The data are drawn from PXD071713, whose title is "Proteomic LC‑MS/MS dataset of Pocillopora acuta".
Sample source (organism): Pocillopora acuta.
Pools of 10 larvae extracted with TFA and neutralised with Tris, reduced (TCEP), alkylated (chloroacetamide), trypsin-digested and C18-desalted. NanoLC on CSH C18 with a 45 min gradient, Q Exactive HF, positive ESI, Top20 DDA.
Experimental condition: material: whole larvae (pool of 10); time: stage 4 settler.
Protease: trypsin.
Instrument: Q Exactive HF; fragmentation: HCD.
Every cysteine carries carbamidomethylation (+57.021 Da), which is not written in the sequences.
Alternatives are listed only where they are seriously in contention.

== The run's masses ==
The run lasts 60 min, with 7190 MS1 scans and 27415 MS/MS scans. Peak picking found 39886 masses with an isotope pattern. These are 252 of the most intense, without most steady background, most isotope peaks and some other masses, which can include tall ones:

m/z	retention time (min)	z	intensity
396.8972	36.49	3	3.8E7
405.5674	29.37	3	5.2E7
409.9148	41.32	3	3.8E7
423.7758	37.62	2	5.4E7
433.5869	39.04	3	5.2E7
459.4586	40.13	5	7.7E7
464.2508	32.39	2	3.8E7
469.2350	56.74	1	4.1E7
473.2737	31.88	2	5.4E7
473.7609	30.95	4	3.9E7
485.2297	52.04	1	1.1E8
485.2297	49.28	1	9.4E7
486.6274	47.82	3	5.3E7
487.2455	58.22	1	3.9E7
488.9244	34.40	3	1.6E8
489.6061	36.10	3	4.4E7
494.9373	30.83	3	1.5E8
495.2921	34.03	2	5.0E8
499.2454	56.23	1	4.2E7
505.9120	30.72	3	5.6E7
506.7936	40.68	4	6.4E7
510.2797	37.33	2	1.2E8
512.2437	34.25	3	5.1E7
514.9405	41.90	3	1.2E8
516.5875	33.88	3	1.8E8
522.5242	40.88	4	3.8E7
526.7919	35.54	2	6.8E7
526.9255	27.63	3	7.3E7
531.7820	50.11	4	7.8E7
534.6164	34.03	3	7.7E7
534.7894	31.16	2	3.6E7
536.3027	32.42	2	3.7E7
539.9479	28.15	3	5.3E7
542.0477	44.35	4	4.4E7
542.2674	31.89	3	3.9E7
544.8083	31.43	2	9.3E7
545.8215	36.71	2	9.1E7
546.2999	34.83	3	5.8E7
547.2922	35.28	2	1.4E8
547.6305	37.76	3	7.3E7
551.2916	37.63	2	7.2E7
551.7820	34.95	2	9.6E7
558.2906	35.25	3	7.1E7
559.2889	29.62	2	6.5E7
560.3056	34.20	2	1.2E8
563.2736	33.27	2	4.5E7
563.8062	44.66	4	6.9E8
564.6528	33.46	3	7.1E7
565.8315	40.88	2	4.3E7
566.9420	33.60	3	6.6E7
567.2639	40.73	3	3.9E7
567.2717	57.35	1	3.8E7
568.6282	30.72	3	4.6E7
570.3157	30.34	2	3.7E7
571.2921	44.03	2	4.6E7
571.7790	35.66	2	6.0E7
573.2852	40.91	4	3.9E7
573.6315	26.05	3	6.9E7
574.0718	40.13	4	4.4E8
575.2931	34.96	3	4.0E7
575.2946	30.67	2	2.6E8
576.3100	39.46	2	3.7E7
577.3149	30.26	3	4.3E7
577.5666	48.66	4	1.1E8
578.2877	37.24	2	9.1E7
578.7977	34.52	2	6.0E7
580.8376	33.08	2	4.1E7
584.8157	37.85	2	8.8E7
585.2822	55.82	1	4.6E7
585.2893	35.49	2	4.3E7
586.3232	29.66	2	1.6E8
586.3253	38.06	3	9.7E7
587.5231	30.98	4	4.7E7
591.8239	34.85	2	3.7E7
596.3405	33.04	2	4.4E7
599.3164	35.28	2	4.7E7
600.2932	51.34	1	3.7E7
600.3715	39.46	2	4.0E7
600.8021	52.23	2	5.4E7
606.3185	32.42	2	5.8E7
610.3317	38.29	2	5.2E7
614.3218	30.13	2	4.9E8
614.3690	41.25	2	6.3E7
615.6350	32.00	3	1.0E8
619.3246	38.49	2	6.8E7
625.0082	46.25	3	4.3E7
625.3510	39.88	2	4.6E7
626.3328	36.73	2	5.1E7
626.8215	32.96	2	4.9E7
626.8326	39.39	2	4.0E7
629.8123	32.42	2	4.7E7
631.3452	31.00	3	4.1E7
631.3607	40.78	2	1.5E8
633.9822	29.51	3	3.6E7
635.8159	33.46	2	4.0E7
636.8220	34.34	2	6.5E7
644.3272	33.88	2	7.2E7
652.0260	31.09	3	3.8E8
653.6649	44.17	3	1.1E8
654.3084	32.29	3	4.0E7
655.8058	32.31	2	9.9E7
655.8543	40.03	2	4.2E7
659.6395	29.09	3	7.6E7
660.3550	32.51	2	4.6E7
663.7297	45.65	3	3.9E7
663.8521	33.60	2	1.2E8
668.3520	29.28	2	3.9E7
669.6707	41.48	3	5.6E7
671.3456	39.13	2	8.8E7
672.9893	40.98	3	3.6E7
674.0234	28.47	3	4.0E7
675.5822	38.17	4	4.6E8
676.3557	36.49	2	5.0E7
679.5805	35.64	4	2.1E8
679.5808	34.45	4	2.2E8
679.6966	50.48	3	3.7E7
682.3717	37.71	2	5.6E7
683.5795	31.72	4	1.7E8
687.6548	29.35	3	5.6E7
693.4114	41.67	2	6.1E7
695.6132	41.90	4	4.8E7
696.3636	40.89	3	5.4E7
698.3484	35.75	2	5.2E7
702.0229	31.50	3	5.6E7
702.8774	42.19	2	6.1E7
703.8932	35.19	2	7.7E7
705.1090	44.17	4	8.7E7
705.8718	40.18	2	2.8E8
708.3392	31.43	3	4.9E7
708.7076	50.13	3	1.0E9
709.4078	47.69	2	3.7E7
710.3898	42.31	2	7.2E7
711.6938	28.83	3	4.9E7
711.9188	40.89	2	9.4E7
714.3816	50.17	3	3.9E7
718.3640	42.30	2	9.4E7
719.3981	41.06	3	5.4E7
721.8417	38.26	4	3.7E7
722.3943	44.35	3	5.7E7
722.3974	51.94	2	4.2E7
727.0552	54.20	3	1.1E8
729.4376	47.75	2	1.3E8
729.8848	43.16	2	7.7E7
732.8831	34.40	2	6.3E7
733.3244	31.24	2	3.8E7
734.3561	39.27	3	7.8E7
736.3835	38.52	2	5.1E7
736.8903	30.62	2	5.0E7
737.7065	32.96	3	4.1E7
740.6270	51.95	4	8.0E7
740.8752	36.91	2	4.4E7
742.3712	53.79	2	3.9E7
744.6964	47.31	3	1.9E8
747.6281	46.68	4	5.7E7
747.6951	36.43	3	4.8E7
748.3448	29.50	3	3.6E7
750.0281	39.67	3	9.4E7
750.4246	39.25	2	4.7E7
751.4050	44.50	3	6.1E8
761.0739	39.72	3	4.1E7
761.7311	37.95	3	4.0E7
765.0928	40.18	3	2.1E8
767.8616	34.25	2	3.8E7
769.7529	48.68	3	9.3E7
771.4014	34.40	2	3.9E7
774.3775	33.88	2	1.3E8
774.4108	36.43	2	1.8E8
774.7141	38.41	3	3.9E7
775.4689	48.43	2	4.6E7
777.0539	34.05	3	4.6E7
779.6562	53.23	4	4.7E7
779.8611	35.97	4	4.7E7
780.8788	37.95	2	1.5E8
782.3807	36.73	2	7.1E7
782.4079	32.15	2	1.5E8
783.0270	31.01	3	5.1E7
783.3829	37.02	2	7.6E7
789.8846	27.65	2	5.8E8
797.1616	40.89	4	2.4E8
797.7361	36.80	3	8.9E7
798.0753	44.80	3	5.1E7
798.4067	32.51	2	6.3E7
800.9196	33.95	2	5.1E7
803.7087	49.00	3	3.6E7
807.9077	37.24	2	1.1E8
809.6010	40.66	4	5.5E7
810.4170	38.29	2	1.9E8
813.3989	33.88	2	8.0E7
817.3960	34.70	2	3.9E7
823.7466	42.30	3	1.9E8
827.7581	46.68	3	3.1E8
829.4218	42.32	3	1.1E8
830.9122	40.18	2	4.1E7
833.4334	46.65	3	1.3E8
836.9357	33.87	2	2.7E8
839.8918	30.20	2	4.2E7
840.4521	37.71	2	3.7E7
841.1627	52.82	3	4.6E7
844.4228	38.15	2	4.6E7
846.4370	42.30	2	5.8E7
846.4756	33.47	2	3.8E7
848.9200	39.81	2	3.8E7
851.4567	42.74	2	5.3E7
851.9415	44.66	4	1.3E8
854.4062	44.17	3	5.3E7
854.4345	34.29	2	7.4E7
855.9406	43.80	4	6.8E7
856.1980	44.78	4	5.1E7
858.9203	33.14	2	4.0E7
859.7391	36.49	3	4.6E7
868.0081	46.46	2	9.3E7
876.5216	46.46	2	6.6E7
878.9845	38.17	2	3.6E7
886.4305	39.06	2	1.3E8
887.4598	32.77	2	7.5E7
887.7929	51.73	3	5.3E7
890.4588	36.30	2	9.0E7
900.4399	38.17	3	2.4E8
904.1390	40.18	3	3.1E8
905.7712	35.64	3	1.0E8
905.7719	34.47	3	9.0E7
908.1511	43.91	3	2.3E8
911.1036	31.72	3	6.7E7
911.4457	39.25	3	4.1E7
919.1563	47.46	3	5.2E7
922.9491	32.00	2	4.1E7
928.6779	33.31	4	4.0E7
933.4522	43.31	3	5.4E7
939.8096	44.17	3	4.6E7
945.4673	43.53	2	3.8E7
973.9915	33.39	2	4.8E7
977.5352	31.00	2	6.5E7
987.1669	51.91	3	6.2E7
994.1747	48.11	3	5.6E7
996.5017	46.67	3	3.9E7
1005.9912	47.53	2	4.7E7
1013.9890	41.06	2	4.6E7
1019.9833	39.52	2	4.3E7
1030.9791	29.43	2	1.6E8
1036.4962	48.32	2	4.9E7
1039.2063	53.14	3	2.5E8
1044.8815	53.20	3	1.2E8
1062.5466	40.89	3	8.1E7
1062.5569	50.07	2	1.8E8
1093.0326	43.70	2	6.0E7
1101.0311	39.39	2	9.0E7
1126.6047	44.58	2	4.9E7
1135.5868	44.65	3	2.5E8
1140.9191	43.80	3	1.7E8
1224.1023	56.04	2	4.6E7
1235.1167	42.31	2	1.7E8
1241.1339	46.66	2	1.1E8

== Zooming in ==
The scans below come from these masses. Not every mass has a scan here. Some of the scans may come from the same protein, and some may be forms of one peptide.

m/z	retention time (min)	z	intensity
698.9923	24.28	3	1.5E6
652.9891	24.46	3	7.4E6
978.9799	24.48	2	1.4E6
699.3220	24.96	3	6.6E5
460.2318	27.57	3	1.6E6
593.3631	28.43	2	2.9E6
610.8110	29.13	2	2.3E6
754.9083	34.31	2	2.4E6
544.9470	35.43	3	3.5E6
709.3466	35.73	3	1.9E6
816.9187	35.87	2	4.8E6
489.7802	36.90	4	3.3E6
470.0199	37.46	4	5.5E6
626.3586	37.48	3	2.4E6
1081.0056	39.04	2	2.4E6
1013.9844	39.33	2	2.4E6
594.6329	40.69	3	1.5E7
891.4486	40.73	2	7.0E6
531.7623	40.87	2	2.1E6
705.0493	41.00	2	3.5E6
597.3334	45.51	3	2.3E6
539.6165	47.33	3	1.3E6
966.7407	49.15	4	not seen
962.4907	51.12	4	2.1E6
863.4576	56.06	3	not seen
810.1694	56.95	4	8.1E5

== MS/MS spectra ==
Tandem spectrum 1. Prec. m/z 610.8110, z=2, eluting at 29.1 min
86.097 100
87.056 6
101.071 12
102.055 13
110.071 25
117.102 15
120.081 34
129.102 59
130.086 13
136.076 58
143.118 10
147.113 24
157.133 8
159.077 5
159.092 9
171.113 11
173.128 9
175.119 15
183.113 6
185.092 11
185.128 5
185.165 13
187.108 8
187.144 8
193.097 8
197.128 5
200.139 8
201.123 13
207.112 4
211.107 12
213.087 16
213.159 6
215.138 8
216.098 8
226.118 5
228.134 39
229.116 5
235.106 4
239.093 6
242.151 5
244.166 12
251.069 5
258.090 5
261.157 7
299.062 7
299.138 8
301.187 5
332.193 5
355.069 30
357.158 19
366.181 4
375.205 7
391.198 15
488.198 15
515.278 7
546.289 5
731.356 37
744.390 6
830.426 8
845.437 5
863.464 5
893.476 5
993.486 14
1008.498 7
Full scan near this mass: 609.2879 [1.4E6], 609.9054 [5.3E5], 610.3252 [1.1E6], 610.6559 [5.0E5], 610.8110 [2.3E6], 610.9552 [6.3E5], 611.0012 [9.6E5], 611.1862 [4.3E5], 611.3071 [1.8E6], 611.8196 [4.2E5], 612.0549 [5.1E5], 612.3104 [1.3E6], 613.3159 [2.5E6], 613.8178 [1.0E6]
Top hit: VQYVPCVMPK
Match confidence: 99%
Next best: n/a
From: WAP domain-containing protein (pdam_00018696, A0A3M6UJ29, Pocillopora damicornis)
Identified fragments: 147.113 is y1, 244.166 is y2, 375.205 is y3, 731.356 is y6, 366.181 is y6(2+), 830.426 is y7, 993.486 is y8, 228.134 is b2, 391.198 is b3, 129.102 is y1-H2O, 130.086 is y1-NH3, 211.107 is b2-NH3, 200.139 is a2, 357.158 is int VPC, 488.198 is int PCVM, 101.071 is Q immonium, 136.076 is Y immonium

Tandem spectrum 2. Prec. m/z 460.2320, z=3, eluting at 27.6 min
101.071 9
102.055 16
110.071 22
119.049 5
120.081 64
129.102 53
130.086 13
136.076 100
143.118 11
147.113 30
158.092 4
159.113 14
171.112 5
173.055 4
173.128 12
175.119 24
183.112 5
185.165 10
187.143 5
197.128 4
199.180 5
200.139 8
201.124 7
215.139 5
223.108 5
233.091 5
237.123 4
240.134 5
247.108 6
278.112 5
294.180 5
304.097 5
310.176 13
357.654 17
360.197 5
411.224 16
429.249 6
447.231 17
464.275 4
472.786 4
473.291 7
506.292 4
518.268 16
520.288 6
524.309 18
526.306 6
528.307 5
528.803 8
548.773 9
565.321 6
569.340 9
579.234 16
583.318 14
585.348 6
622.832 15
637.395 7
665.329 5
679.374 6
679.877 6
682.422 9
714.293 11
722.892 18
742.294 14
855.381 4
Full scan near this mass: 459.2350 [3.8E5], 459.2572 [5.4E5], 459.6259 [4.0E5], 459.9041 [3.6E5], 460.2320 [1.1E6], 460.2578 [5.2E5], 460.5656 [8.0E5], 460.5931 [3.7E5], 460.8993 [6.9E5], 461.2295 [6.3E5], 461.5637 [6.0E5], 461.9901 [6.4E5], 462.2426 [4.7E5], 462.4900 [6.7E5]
Top hit: FRDCYLITYK
Match confidence: 99%
Next best: n/a
From: Methyltransferase type 11 domain-containing protein (pdam_00024052, A0A3M6TCU1, Pocillopora damicornis)
Identified fragments: 147.113 is y1, 310.176 is y2, 411.224 is y3, 524.309 is y4, 637.395 is y5, 579.234 is b4, 742.294 is b5, 855.381 is b6, 129.102 is y1-H2O, 130.086 is y1-NH3, 506.292 is y4-H2O, 120.081 is F immonium, 136.076 is Y immonium

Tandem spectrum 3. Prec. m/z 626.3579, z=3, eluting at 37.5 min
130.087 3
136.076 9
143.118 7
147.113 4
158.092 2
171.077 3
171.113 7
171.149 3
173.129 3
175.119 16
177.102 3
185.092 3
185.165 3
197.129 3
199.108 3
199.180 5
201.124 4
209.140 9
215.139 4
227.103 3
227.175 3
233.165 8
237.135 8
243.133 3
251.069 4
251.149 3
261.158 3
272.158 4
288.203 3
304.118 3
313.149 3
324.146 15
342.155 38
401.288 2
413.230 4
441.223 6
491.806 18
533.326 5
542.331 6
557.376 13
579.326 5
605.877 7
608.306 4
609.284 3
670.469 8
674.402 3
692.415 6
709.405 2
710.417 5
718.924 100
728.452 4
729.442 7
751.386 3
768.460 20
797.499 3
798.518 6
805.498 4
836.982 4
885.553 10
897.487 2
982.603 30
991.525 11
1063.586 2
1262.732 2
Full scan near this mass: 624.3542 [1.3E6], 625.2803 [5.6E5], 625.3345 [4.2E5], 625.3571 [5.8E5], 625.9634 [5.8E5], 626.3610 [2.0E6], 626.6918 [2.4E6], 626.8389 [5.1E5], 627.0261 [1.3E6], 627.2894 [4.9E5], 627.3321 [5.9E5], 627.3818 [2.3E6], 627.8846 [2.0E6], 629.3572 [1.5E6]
Top hit: GFHVPELVNRPMLVLR
Match confidence: 90%
Next best: n/a
From: Fascin (pdam_00005405, A0A3M6U3G6, Pocillopora damicornis)
Identified fragments: 175.119 is y1, 288.203 is y2, 728.452 is y6, 605.877 is y10(2+), 718.924 is y12(2+), 768.460 is y13(2+), 836.982 is y14(2+), 342.155 is b3, 441.223 is b4, 158.092 is y1-NH3, 710.417 is y12-NH3(2+), 324.146 is b3-H2O, 177.102 is a2, 413.230 is a4, 197.129 is int VP, 199.108 is int PE-CO, 209.140 is int HV-CO, 215.139 is int EL-CO, 227.103 is int PE, 237.135 is int HV, 243.133 is int EL, 709.405 is int PELVNR

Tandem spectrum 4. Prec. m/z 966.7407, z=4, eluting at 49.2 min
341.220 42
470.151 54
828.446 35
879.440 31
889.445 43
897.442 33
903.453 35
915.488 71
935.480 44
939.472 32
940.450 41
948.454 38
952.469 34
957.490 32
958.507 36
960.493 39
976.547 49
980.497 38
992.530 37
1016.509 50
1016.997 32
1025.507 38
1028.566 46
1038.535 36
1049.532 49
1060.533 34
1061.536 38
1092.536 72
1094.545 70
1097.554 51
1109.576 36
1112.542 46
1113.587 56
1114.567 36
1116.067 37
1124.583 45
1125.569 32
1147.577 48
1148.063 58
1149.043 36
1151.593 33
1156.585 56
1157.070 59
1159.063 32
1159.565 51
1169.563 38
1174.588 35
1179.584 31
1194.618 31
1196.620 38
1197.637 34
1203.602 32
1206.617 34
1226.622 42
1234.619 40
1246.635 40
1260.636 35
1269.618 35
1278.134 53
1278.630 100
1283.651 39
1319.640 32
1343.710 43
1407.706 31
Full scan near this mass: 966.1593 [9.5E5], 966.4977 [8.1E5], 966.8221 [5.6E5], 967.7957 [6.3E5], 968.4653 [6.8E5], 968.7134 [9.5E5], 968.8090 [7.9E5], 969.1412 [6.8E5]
Top hit: no reliable match

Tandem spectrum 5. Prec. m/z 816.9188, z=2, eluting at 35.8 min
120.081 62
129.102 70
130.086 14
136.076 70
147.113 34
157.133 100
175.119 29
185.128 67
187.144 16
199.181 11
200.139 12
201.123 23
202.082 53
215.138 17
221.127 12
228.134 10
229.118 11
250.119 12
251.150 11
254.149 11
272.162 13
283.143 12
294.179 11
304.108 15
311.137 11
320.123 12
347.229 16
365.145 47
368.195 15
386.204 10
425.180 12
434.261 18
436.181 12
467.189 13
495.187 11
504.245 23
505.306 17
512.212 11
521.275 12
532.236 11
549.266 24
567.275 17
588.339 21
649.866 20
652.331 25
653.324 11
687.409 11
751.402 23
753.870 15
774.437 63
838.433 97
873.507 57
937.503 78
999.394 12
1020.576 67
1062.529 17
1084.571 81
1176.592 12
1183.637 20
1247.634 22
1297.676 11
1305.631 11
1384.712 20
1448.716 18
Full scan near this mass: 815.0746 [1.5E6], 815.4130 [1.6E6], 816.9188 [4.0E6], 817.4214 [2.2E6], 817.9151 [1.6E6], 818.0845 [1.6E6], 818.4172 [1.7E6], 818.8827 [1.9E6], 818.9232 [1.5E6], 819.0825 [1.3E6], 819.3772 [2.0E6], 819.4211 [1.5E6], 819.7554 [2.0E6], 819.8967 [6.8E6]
Top hit: AISNYFVSVM(+15.99)ASSLK
Match confidence: 99%
Next best: n/a
From: Macro domain-containing protein (pdam_00014900, A0A3M6UK74, Pocillopora damicornis)
Identified fragments: 147.113 is y1, 347.229 is y3, 434.261 is y4, 652.331 is y6, 751.402 is y7, 838.433 is y8, 937.503 is y9, 1084.571 is y10, 1247.634 is y11, 1448.716 is y13, 185.128 is b2, 272.162 is b3, 386.204 is b4, 549.266 is b5, 129.102 is y1-H2O, 130.086 is y1-NH3, 588.339 is y6-CH4SO, 774.437 is y8-CH4SO, 873.507 is y9-CH4SO, 1020.576 is y10-CH4SO, 1183.637 is y11-CH4SO, 1297.676 is y12-CH4SO, 1384.712 is y13-CH4SO, 254.149 is b3-H2O, 368.195 is b4-H2O, 532.236 is b5-NH3, 157.133 is a2, 521.275 is a5, 201.123 is int IS, 202.082 is int SN, 283.143 is int YF-CO, 311.137 is int YF, 365.145 is int SNY, 425.180 is int NYF, 512.212 is int SNYF, 120.081 is F immonium, 136.076 is Y immonium

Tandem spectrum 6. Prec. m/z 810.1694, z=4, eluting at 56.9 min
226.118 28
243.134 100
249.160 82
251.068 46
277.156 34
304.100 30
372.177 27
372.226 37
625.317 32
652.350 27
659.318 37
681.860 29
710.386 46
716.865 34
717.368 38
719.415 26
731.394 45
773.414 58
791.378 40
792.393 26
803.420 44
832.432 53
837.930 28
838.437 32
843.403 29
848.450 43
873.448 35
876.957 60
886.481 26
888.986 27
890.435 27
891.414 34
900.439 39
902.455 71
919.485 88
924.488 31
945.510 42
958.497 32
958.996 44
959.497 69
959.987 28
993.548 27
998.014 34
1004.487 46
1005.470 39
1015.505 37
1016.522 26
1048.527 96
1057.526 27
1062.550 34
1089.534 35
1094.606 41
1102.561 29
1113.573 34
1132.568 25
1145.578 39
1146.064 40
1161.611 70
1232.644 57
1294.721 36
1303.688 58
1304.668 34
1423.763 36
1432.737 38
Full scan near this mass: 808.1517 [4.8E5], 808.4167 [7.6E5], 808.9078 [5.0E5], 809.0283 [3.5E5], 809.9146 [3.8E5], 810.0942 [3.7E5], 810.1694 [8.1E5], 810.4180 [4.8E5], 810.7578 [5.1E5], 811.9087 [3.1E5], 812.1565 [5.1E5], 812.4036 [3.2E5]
Top hit: YIATALSQVLM(+15.99)NYFWFGDSLKDAVSKPR picked at isotope +1
Match confidence: 85%
Next best: anything else, 15%
From: Gamma-glutamyltransferase (pdam_00020128, A0A3M6UBR7, Pocillopora damicornis)
Identified fragments: 710.386 is y13(2+), 803.420 is y14(2+), 876.957 is y15(2+), 958.497 is y16(2+), 1015.505 is y17(2+), 1145.578 is y19(2+), 277.156 is b2, 848.450 is b8, 1113.573 is y19-CH4SO(2+), 1303.688 is b12-H2O, 1304.668 is b12-NH3, 249.160 is a2, 958.996 is y16(2+) M+1, 959.497 is y16(2+) M+2

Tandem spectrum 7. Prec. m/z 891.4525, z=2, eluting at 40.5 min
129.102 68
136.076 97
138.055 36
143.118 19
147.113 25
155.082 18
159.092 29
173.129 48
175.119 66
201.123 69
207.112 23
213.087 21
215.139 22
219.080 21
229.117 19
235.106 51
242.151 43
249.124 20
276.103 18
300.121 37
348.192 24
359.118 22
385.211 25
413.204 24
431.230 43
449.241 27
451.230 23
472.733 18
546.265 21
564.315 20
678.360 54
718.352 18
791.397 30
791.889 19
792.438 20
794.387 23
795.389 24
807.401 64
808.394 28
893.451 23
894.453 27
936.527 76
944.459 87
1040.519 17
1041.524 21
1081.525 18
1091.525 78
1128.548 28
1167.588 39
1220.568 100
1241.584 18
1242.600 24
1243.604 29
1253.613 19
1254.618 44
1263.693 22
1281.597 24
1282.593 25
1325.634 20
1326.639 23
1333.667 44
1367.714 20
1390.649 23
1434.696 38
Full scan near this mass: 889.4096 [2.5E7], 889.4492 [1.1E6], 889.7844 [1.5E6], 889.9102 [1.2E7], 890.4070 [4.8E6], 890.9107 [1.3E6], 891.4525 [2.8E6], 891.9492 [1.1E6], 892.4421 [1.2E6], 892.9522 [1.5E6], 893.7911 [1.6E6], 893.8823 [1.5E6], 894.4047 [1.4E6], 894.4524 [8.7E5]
Top hit: SLFTIEFHEGEVAFR
Match confidence: 90%
Next best: n/a
From: Fascin (pdam_00005405, A0A3M6U3G6, Pocillopora damicornis)
Identified fragments: 175.119 is y1, 678.360 is y6, 807.401 is y7, 944.459 is y8, 472.733 is y8(2+), 1091.525 is y9, 546.265 is y9(2+), 1220.568 is y10, 1333.667 is y11, 1434.696 is y12, 791.397 is y13(2+), 201.123 is b2, 348.192 is b3, 449.241 is b4, 431.230 is b4-H2O, 795.389 is b14-H2O(2+), 173.129 is a2

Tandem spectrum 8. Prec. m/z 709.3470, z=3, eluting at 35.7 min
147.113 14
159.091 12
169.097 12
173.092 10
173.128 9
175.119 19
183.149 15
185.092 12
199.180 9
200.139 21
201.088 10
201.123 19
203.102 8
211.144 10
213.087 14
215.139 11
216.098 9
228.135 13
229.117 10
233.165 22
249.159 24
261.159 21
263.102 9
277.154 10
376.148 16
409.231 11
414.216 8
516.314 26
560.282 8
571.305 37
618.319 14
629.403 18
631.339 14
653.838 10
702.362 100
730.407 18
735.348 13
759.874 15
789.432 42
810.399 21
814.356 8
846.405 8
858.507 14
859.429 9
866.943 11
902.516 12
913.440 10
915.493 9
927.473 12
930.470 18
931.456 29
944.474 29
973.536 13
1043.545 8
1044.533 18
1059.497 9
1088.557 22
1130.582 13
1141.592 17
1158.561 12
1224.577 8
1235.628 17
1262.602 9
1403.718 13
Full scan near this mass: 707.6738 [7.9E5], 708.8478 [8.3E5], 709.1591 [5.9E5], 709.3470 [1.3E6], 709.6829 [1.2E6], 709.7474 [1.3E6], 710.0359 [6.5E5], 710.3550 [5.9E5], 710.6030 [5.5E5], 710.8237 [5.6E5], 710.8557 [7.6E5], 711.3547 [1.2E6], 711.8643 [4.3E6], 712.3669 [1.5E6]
Top hit: ETYLTDPAFDDKVDEIVR
Match confidence: 99%
Next best: n/a
From: Gamma-glutamyltransferase (pdam_00020128, A0A3M6UBR7, Pocillopora damicornis)
Identified fragments: 175.119 is y1, 516.314 is y4, 631.339 is y5, 730.407 is y6, 858.507 is y7, 973.536 is y8, 1088.557 is y9, 1235.628 is y10, 618.319 is y10(2+), 653.838 is y11(2+), 1403.718 is y12, 702.362 is y12(2+), 759.874 is y13(2+), 810.399 is y14(2+), 866.943 is y15(2+), 213.087 is b2-H2O, 376.148 is b3-H2O, 203.102 is a2

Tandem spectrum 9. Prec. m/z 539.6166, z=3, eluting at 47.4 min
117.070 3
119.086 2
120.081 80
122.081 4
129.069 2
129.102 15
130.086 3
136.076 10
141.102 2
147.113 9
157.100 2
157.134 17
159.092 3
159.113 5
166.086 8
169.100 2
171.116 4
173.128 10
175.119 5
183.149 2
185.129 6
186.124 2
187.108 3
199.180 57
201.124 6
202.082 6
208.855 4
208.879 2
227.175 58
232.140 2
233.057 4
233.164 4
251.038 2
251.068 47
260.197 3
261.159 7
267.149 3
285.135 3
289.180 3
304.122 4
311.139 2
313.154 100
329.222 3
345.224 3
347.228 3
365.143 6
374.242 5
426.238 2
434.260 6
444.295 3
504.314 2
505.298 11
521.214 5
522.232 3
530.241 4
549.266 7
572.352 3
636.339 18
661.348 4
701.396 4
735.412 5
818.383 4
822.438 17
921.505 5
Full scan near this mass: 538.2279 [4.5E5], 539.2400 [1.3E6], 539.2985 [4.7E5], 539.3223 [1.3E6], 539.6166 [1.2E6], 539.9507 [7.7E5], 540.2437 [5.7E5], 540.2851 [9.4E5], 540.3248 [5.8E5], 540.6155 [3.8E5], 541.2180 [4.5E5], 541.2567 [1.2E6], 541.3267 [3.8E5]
Relative to scan 5, this peptide measures about 16.00 Da lighter. Recurring here: that scan's b2, b5, y1, y3 and y4. Shifted by that mass: that scan's y6 to 636.339, y7 to 735.412, y8 to 822.438, y9 to 921.505.
Top hit: AISNYFVSVMASSLK
Match confidence: 99%
Next best: n/a
From: Macro domain-containing protein (pdam_00014900, A0A3M6UK74, Pocillopora damicornis)
Identified fragments: 147.113 is y1, 260.197 is y2, 347.228 is y3, 434.260 is y4, 505.298 is y5, 636.339 is y6, 735.412 is y7, 822.438 is y8, 921.505 is y9, 185.129 is b2, 549.266 is b5, 129.102 is y1-H2O, 130.086 is y1-NH3, 329.222 is y3-H2O, 157.134 is a2, 365.143 is int SNY, 120.081 is F immonium, 136.076 is Y immonium

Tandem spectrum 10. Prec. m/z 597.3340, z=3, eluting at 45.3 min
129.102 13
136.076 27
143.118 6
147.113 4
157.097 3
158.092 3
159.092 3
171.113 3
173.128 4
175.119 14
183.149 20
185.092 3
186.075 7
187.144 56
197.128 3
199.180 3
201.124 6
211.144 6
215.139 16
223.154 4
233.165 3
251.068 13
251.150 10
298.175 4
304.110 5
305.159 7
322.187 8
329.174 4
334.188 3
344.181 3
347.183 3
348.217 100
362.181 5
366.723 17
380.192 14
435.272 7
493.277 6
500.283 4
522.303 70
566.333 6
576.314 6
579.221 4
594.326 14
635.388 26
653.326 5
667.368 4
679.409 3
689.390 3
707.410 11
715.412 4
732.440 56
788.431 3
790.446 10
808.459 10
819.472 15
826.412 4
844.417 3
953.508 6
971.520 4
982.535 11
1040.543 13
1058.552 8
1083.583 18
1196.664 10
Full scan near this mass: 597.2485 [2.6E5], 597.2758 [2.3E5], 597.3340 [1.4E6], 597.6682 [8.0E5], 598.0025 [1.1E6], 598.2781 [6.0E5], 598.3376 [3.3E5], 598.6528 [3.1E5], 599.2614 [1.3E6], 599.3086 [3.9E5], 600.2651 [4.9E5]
Top hit: TLELHLTYSPISLFR
Match confidence: 99%
Next best: n/a
From: Cleft lip and palate transmembrane protein 1 (pdam_00006485, A0A3M6THL7, Pocillopora damicornis)
Identified fragments: 175.119 is y1, 322.187 is y2, 435.272 is y3, 522.303 is y4, 635.388 is y5, 732.440 is y6, 366.723 is y6(2+), 819.472 is y7, 982.535 is y8, 1083.583 is y9, 1196.664 is y10, 667.368 is y11(2+), 788.431 is y13(2+), 215.139 is b2, 344.181 is b3, 594.326 is b5, 707.410 is b6, 808.459 is b7, 971.520 is b8, 1058.552 is b9, 158.092 is y1-NH3, 305.159 is y2-NH3, 715.412 is y6-NH3, 197.128 is b2-H2O, 576.314 is b5-H2O, 790.446 is b7-H2O, 953.508 is b8-H2O, 1040.543 is b9-H2O, 187.144 is a2, 566.333 is a5, 679.409 is a6, 157.097 is int SP-CO, 173.128 is int IS-CO, 183.149 is int PI-CO, 185.092 is int SP, 201.124 is int IS, 211.144 is int PI, 223.154 is int LH-CO, 251.150 is int LH, 298.175 is int SPI, 362.181 is int ELH-H2O, 380.192 is int ELH, 493.277 is int LELH, 136.076 is Y immonium

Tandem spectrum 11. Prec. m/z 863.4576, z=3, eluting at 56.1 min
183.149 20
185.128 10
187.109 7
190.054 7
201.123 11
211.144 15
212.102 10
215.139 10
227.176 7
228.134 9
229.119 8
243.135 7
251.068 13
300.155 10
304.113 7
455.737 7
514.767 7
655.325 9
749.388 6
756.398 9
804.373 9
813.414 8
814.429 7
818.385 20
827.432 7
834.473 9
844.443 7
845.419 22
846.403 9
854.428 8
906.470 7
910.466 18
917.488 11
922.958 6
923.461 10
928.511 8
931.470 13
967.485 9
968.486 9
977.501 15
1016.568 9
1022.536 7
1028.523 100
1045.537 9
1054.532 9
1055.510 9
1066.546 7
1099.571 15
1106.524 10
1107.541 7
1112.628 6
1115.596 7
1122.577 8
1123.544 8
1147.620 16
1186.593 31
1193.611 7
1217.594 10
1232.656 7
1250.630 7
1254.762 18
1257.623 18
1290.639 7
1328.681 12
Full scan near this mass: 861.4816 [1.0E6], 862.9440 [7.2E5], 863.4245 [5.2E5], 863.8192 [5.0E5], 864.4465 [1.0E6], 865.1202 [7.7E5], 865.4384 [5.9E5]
Top hit: FKYPNVIDVALAASAPIYMTTFR
Match confidence: 99%
Next best: n/a
From: Peptidase S9 prolyl oligopeptidase catalytic domain-containing protein (pdam_00024799, A0A3M6TUC8, Pocillopora damicornis)
Identified fragments: 655.325 is y5, 818.385 is y6, 931.470 is y7, 1028.523 is y8, 514.767 is y8(2+), 1099.571 is y9, 1186.593 is y10, 1257.623 is y11, 1328.681 is y12, 814.429 is y22(3+), 749.388 is b6, 977.501 is b8, 1147.620 is b10, 1066.546 is y20-H2O(2+)

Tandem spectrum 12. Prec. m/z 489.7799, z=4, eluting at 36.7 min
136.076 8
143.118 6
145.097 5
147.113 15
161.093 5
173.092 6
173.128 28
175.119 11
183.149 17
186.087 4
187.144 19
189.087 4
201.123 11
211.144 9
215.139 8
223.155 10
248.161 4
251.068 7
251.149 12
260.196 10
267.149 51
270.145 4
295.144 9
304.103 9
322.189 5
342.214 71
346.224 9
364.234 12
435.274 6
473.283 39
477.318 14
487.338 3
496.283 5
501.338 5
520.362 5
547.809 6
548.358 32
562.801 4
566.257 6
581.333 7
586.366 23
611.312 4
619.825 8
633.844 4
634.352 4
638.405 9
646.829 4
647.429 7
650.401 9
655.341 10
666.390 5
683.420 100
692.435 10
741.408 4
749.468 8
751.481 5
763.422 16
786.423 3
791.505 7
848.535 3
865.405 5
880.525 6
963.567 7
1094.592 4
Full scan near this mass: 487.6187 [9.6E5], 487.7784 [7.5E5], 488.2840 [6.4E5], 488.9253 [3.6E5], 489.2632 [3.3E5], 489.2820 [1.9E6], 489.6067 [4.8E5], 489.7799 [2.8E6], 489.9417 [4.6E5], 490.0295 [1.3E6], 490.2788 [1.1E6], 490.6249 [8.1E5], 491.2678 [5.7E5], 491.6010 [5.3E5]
Top hit: HILLAVANDEELHQLLK
Match confidence: 99%
Next best: n/a
From: Macro domain-containing protein (pdam_00014900, A0A3M6UK74, Pocillopora damicornis)
Identified fragments: 147.113 is y1, 260.196 is y2, 187.144 is y3(2+), 501.338 is y4, 638.405 is y5, 751.481 is y6, 880.525 is y7, 562.801 is y9(2+), 619.825 is y10(2+), 655.341 is y11(2+), 251.149 is b2, 364.234 is b3, 477.318 is b4, 548.358 is b5, 647.429 is b6, 496.283 is y8-H2O(2+), 611.312 is y10-NH3(2+), 646.829 is y11-NH3(2+), 346.224 is b3-H2O, 223.155 is a2, 520.362 is a5
Probably co-isolated: TVTAMDVVYALKR (3+), giving 175.119 is y1, 201.123 is b2, 487.338 is y4, 650.401 is y5, 749.468 is y6, 848.535 is y7, 963.567 is y8

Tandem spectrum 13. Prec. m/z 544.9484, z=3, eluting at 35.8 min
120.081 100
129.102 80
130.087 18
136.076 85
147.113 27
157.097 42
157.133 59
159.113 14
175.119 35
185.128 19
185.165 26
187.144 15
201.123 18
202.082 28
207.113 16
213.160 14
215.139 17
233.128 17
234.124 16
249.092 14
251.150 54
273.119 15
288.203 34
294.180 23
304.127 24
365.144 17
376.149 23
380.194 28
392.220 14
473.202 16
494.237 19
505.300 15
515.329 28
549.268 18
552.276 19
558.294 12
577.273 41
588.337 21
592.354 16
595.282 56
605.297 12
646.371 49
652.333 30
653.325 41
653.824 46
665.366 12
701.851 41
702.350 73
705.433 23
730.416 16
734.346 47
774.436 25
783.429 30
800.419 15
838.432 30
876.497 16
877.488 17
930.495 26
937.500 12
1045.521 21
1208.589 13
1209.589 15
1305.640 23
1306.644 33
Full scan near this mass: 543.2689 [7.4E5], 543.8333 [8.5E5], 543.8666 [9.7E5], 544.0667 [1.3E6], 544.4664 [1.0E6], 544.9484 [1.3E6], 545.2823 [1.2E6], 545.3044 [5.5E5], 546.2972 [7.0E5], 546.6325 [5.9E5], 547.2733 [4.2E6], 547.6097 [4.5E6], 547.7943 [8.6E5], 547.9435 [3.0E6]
The same neutral mass as scan 5, at another charge and at about the same time. Shared peaks include that scan's b2, b5, y1, y6, y8 and y9.
Top hit: AISNYFVSVM(+15.99)ASSLK
Match confidence: 99%
Next best: n/a
From: Macro domain-containing protein (pdam_00014900, A0A3M6UK74, Pocillopora damicornis)
Identified fragments: 147.113 is y1, 505.300 is y5, 652.333 is y6, 838.432 is y8, 937.500 is y9, 185.128 is b2, 549.268 is b5, 129.102 is y1-H2O, 130.087 is y1-NH3, 588.337 is y6-CH4SO, 774.436 is y8-CH4SO, 157.133 is a2, 365.144 is int SNY, 120.081 is F immonium, 136.076 is Y immonium
Probably co-isolated: LHENTIGVM(+15.99)TNSPPYDFHMLNLR (5+), giving 175.119 is y1, 251.150 is b2, 288.203 is y2, 380.194 is b3, 494.237 is b4, 515.329 is y4, 595.282 is b5, 646.371 is y5, 783.429 is y6, 930.495 is y7, 1045.521 is y8, 1208.589 is y9, 1305.640 is y10

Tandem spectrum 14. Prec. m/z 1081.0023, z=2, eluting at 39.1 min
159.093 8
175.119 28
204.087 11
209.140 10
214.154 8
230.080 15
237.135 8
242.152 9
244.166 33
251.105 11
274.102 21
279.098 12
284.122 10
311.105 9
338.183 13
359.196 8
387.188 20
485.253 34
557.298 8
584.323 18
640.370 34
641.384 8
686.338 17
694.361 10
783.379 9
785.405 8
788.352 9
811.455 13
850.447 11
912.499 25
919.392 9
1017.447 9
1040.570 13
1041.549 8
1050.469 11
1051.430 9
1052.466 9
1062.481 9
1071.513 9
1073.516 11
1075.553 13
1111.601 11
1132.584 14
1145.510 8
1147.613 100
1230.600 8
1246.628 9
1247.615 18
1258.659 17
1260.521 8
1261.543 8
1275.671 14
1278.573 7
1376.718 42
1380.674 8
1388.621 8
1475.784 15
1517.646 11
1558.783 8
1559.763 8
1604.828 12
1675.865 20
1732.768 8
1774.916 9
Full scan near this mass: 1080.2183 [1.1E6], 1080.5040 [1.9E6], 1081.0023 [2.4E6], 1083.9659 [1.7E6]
Top hit: QIWTLEQDQGSDICYFR picked at isotope +2
Match confidence: 85%
Next best: anything else, 15%
From: Fascin (pdam_00005405, A0A3M6U3G6, Pocillopora damicornis)
Identified fragments: 175.119 is y1, 485.253 is y3, 1017.447 is y8, 1145.510 is y9, 1260.521 is y10, 1517.646 is y12, 242.152 is b2, 214.154 is a2, 159.093 is W immonium

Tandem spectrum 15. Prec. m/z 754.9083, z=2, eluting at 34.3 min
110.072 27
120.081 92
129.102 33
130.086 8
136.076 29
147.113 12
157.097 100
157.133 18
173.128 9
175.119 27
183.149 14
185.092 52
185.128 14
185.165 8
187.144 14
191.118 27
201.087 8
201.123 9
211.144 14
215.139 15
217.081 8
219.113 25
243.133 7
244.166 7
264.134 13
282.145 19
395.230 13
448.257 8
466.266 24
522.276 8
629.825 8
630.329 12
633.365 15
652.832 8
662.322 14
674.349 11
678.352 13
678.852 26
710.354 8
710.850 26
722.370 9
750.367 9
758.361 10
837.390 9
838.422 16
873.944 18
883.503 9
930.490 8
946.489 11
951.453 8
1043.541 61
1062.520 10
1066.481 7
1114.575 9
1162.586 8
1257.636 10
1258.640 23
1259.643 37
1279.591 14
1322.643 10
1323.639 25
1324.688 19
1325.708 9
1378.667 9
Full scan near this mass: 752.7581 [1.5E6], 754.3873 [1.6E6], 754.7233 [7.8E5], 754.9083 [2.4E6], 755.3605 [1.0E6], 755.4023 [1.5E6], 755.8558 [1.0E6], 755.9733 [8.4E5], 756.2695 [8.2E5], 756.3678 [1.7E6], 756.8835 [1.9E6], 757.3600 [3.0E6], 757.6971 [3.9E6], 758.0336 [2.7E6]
Top hit: SPPLAPPSEPLEFK
Match confidence: 90%
Next best: n/a
From: Gamma-glutamyltransferase (pdam_00020128, A0A3M6UBR7, Pocillopora damicornis)
Identified fragments: 147.113 is y1, 633.365 is y5, 946.489 is y8, 1043.541 is y9, 522.276 is y9(2+), 1114.575 is y10, 185.092 is b2, 282.145 is b3, 395.230 is b4, 466.266 is b5, 129.102 is y1-H2O, 130.086 is y1-NH3, 264.134 is b3-H2O, 448.257 is b5-H2O, 157.097 is a2, 120.081 is F immonium

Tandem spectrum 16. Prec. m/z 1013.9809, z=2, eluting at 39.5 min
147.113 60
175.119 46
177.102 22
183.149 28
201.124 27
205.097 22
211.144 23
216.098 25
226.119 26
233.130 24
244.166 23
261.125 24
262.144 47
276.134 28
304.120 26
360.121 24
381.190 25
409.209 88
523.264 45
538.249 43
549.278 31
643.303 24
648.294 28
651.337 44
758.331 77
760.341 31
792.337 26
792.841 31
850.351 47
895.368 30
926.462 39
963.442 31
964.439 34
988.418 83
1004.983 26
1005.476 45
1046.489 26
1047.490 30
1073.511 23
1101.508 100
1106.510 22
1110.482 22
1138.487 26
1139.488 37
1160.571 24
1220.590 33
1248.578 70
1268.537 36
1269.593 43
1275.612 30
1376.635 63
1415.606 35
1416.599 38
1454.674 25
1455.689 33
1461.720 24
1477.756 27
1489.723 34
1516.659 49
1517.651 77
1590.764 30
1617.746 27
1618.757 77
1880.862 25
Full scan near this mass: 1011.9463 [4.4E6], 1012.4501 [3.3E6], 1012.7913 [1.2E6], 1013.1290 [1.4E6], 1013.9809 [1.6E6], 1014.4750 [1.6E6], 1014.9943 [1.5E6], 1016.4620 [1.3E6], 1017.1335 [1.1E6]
Top hit: RDELEDTEIFQLEFDK
Match confidence: 99%
Next best: n/a
From: Fascin (pdam_00005405, A0A3M6U3G6, Pocillopora damicornis)
Identified fragments: 147.113 is y1, 262.144 is y2, 409.209 is y3, 538.249 is y4, 651.337 is y5, 926.462 is y7, 643.303 is b5, 758.331 is b6, 988.418 is b8, 1101.508 is b9, 1248.578 is b10, 1376.635 is b11, 1489.723 is b12, 1618.757 is b13, 1880.862 is b15, 1073.511 is a9, 1461.720 is a12, 1590.764 is a13, 1004.983 is prec-H2O(2+), 1005.476 is prec-NH3(2+)

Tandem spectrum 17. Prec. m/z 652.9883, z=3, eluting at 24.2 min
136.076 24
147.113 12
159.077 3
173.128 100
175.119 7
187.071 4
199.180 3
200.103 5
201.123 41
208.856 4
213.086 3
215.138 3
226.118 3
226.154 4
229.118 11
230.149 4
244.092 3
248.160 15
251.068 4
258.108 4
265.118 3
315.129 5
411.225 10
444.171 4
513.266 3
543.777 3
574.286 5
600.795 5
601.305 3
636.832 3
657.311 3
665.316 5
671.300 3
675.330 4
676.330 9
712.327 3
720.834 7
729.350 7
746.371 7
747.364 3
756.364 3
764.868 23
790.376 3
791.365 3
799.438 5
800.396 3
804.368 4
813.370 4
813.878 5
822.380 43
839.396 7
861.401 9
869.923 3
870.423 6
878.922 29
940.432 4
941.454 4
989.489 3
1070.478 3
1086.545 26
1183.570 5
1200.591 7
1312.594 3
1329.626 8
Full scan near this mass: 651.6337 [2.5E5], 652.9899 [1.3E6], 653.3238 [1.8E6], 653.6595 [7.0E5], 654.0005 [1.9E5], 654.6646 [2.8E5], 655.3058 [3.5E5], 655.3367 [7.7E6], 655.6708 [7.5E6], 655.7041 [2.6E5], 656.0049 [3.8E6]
Top hit: SLIDAQENPKDATYYTK
Match confidence: 99%
Next best: n/a
From: protein disulfide-isomerase (PMEA_00028588, A0AAU9VXR6, Pocillopora meandrina)
Identified fragments: 147.113 is y1, 248.160 is y2, 411.225 is y3, 574.286 is y4, 675.330 is y5, 746.371 is y6, 861.401 is y7, 989.489 is y8, 1086.545 is y9, 543.777 is y9(2+), 1200.591 is y10, 600.795 is y10(2+), 1329.626 is y11, 665.316 is y11(2+), 729.350 is y12(2+), 764.868 is y13(2+), 822.380 is y14(2+), 878.922 is y15(2+), 201.123 is b2, 230.149 is y2-H2O, 1183.570 is y10-NH3, 1312.594 is y11-NH3, 720.834 is y12-NH3(2+), 756.364 is y13-NH3(2+), 813.370 is y14-H2O(2+), 813.878 is y14-NH3(2+), 869.923 is y15-H2O(2+), 173.128 is a2, 159.077 is int DA-CO, 187.071 is int DA, 200.103 is int AQ, 226.154 is int PK, 229.118 is int ID, 244.092 is int EN, 258.108 is int QE, 265.118 is int TY, 315.129 is int DAQ, 444.171 is int DAQE, 513.266 is int PKDAT, 676.330 is int PKDATY, 136.076 is Y immonium, 870.423 is y15-H2O(2+) M+1

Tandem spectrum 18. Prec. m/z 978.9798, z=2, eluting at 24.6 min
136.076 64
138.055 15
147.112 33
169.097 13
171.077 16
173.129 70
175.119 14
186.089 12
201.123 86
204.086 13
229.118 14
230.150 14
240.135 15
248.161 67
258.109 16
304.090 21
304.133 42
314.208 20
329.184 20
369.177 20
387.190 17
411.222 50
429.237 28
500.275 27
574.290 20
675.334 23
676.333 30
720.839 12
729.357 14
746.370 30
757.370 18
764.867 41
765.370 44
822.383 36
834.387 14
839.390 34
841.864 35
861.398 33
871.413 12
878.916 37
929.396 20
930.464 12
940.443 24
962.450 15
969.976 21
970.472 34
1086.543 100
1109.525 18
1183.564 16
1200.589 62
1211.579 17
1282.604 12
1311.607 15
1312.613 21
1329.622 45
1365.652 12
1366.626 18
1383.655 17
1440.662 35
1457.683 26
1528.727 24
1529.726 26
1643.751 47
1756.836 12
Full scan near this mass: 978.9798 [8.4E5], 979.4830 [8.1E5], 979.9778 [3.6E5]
The same neutral mass as scan 17, in a different charge state and at about the same time. Shared peaks include that scan's y7, y9, y10, y11, y12(2+), y13(2+), y14(2+) and y15(2+).
Top hit: SLIDAQENPKDATYYTK
Match confidence: 99%
Next best: n/a
From: protein disulfide-isomerase (PMEA_00028588, A0AAU9VXR6, Pocillopora meandrina)
Identified fragments: 147.112 is y1, 248.161 is y2, 411.222 is y3, 574.290 is y4, 675.334 is y5, 746.370 is y6, 861.398 is y7, 1086.543 is y9, 1200.589 is y10, 1329.622 is y11, 1457.683 is y12, 729.357 is y12(2+), 1528.727 is y13, 764.867 is y13(2+), 1643.751 is y14, 822.383 is y14(2+), 1756.836 is y15, 878.916 is y15(2+), 201.123 is b2, 314.208 is b3, 429.237 is b4, 500.275 is b5, 757.370 is b7, 871.413 is b8, 1211.579 is b11, 1383.655 is b13, 230.150 is y2-H2O, 1183.564 is y10-NH3, 1311.607 is y11-H2O, 1312.613 is y11-NH3, 1440.662 is y12-NH3, 720.839 is y12-NH3(2+), 1365.652 is b13-H2O, 1529.726 is b14-NH3, 765.370 is b14-NH3(2+), 173.129 is a2, 969.976 is prec-H2O(2+), 970.472 is prec-NH3(2+), 229.118 is int ID, 258.109 is int QE, 676.333 is int PKDATY, 136.076 is Y immonium

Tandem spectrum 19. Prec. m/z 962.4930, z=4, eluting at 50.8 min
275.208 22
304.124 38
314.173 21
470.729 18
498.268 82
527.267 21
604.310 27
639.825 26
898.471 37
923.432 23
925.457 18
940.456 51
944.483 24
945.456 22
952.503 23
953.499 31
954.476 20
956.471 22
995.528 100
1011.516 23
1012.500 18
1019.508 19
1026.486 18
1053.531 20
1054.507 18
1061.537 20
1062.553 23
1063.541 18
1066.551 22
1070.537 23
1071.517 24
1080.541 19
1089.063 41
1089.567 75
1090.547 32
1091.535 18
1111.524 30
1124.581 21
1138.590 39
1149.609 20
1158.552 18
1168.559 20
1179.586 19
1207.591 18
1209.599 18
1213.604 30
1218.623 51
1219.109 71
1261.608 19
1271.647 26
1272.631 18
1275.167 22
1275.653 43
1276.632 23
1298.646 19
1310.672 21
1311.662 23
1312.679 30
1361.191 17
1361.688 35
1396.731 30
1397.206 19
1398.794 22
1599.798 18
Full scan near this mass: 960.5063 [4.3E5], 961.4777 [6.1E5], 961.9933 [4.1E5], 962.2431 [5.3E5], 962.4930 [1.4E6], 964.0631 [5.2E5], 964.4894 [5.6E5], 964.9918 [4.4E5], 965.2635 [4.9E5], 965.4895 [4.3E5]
Top hit: VQNGNAVDAAIATALCVGVVNAHSAGIGGGGFMIVYDKK picked at isotope +2
Match confidence: 70%
Next best: VQNGNAVDAAIATALCVGVVN(+0.98)AHSAGIGGGGFMIVYDKK picked at isotope +1, 20%
Either deamidation, or the instrument picked a heavier isotope.
From: Gamma-glutamyltransferase (pdam_00020128, A0A3M6UBR7, Pocillopora damicornis)
Identified fragments for the first candidate: 275.208 is y2, 1271.647 is y12, 1599.798 is y16, 1089.063 is y22(2+), 1138.590 is y23(2+), 1218.623 is y24(2+), 1275.167 is y25(2+), 1310.672 is y26(2+), 1361.191 is y27(2+), 1396.731 is y28(2+), 1149.609 is y35(3+), 940.456 is b10, 1053.531 is b11, 1124.581 is b12, 1080.541 is y22-NH3(2+), 1209.599 is y24-H2O(2+), 923.432 is b10-NH3, 1207.591 is b13-H2O, 1158.552 is b24-NH3(2+), 1089.567 is y22(2+) M+1, 1361.688 is y27(2+) M+1

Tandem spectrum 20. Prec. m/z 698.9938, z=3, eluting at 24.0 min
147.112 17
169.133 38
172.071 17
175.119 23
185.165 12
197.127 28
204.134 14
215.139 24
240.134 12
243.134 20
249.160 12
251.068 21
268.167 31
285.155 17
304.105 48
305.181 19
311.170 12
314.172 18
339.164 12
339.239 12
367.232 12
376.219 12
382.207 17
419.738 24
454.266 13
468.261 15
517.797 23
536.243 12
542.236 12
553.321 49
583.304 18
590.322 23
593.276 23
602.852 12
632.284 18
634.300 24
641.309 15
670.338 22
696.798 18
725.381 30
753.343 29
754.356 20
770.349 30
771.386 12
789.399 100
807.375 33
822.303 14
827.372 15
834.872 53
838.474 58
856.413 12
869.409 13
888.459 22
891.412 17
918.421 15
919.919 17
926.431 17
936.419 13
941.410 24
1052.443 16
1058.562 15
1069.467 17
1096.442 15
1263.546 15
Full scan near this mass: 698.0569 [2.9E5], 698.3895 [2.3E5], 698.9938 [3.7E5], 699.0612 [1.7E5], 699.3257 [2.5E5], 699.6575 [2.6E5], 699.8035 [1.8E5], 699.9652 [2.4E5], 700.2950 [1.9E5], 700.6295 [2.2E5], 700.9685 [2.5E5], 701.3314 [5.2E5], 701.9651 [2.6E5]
Top hit: AANGLYIEGHQNGSFCATGK
Match confidence: 99%
Next best: n/a
From: Fascin (pdam_00005405, A0A3M6U3G6, Pocillopora damicornis)
Identified fragments: 147.112 is y1, 204.134 is y2, 305.181 is y3, 376.219 is y4, 536.243 is y5, 770.349 is y7, 827.372 is y8, 941.410 is y9, 1069.467 is y10, 1263.546 is y12, 632.284 is y12(2+), 696.798 is y13(2+), 753.343 is y14(2+), 834.872 is y15(2+), 891.412 is y16(2+), 919.919 is y17(2+), 1052.443 is y10-NH3, 285.155 is int NGL
Probably co-isolated: HEFQVEMTCEGCSGAVTR (3+), giving 175.119 is y1, 542.236 is b4, 590.322 is y6, 807.375 is y8, 936.419 is y9, 1096.442 is y10

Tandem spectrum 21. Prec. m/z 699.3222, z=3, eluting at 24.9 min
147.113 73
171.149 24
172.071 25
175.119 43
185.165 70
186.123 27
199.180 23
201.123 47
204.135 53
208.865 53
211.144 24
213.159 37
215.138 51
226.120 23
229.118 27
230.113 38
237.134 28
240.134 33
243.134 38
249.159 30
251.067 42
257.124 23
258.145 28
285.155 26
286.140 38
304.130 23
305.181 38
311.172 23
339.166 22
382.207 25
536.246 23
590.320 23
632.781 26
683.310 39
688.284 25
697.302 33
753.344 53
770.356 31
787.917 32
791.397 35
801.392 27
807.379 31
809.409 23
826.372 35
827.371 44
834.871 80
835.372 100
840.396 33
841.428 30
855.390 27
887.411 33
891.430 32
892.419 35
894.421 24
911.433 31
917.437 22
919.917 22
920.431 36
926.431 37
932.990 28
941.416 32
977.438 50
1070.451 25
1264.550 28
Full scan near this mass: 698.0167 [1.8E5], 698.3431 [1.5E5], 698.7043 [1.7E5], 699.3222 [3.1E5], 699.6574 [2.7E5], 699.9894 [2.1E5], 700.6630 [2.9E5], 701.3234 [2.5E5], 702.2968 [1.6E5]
Compared with scan 20, the neutral mass is about 0.99 Da heavier. Recurring here: scan 20's y1, y2, y3, y5, y7, y8 and y9. Moved by the same mass, divided by the ion's charge: that scan's y10 to 1070.451, y12 to 1264.550, y12(2+) to 632.781, y13(2+) to 697.302, y15(2+) to 835.372.
Top hit: AANGLYIEGHQ(+0.98)NGSFCATGK
Match confidence: 75%
Next best: AANGLYIEGHQN(+0.98)GSFCATGK, 20%
Positional isomers that this scan does not fully resolve.
From: Fascin (pdam_00005405, A0A3M6U3G6, Pocillopora damicornis)
Identified fragments for the first candidate: 147.113 is y1, 204.135 is y2, 305.181 is y3, 536.246 is y5, 683.310 is y6, 770.356 is y7, 827.371 is y8, 941.416 is y9, 1070.451 is y10, 1264.550 is y12, 632.781 is y12(2+), 697.302 is y13(2+), 835.372 is y15(2+), 920.431 is y17(2+), 977.438 is y18(2+), 257.124 is b3, 186.123 is y2-H2O, 688.284 is y13-H2O(2+), 826.372 is y15-H2O(2+), 911.433 is y17-H2O(2+), 230.113 is int ATG, 285.155 is int NGL

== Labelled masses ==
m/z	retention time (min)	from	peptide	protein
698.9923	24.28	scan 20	AANGLYIEGHQNGSFCATGK	Fascin (A0A3M6U3G6)
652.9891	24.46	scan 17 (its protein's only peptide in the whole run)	SLIDAQENPKDATYYTK	protein disulfide-isomerase (A0AAU9VXR6) (rests on one peptide)
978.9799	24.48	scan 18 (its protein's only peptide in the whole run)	SLIDAQENPKDATYYTK	protein disulfide-isomerase (A0AAU9VXR6) (rests on one peptide)
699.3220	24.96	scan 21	AANGLYIEGHQ(+0.98)NGSFCATGK (site uncertain)	Fascin (A0A3M6U3G6)
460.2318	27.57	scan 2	FRDCYLITYK	Methyltransferase type 11 domain-containing protein (A0A3M6TCU1)
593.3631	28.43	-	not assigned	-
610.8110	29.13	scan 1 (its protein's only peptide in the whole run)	VQYVPCVMPK	WAP domain-containing protein (A0A3M6UJ29) (rests on one peptide)
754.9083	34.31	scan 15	SPPLAPPSEPLEFK	Gamma-glutamyltransferase (A0A3M6UBR7)
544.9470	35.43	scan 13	AISNYFVSVM(+15.99)ASSLK	Macro domain-containing protein (A0A3M6UK74)
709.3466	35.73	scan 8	ETYLTDPAFDDKVDEIVR	Gamma-glutamyltransferase (A0A3M6UBR7)
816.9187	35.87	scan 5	AISNYFVSVM(+15.99)ASSLK	Macro domain-containing protein (A0A3M6UK74)
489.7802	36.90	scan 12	HILLAVANDEELHQLLK	Macro domain-containing protein (A0A3M6UK74)
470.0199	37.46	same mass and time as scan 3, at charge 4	GFHVPELVNRPMLVLR	Fascin (A0A3M6U3G6)
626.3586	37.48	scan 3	GFHVPELVNRPMLVLR	Fascin (A0A3M6U3G6)
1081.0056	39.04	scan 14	QIWTLEQDQGSDICYFR picked at isotope +2	Fascin (A0A3M6U3G6)
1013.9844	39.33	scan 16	RDELEDTEIFQLEFDK	Fascin (A0A3M6U3G6)
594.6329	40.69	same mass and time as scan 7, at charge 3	SLFTIEFHEGEVAFR	Fascin (A0A3M6U3G6)
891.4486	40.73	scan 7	SLFTIEFHEGEVAFR	Fascin (A0A3M6U3G6)
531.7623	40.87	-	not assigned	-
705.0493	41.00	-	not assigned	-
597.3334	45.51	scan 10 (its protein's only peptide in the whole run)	TLELHLTYSPISLFR	Cleft lip and palate transmembrane protein 1 (A0A3M6THL7) (rests on one peptide)
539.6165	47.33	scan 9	AISNYFVSVMASSLK	Macro domain-containing protein (A0A3M6UK74)
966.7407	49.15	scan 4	not assigned	-
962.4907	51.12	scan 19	VQNGNAVDAAIATALCVGVVNAHSAGIGGGGFMIVYDKK picked at isotope +2 (uncertain)	Gamma-glutamyltransferase (A0A3M6UBR7)
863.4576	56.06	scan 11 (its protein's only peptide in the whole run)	FKYPNVIDVALAASAPIYMTTFR	Peptidase S9 prolyl oligopeptidase catalytic domain-containing protein (A0A3M6TUC8) (rests on one peptide)
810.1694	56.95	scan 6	YIATALSQVLM(+15.99)NYFWFGDSLKDAVSKPR picked at isotope +1	Gamma-glutamyltransferase (A0A3M6UBR7)

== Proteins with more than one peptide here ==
- Scans 3, 7, 14, 16, 20 and 21: 5 peptides of Fascin (pdam_00005405, A0A3M6U3G6, Pocillopora damicornis). These scans cover residues 41-57, 203-217, 278-293, 369-384 and 462-481 of its 491 residues.
- Scans 5, 9, 12 and 13: 2 peptides of Macro domain-containing protein (pdam_00014900, A0A3M6UK74, Pocillopora damicornis). These scans cover residues 82-98 and 339-353 of its 377 residues.
- Scans 6, 8, 15 and 19: 4 peptides of Gamma-glutamyltransferase (pdam_00020128, A0A3M6UBR7, Pocillopora damicornis). These scans cover residues 61-74, 95-133, 376-393 and 522-549 of its 626 residues.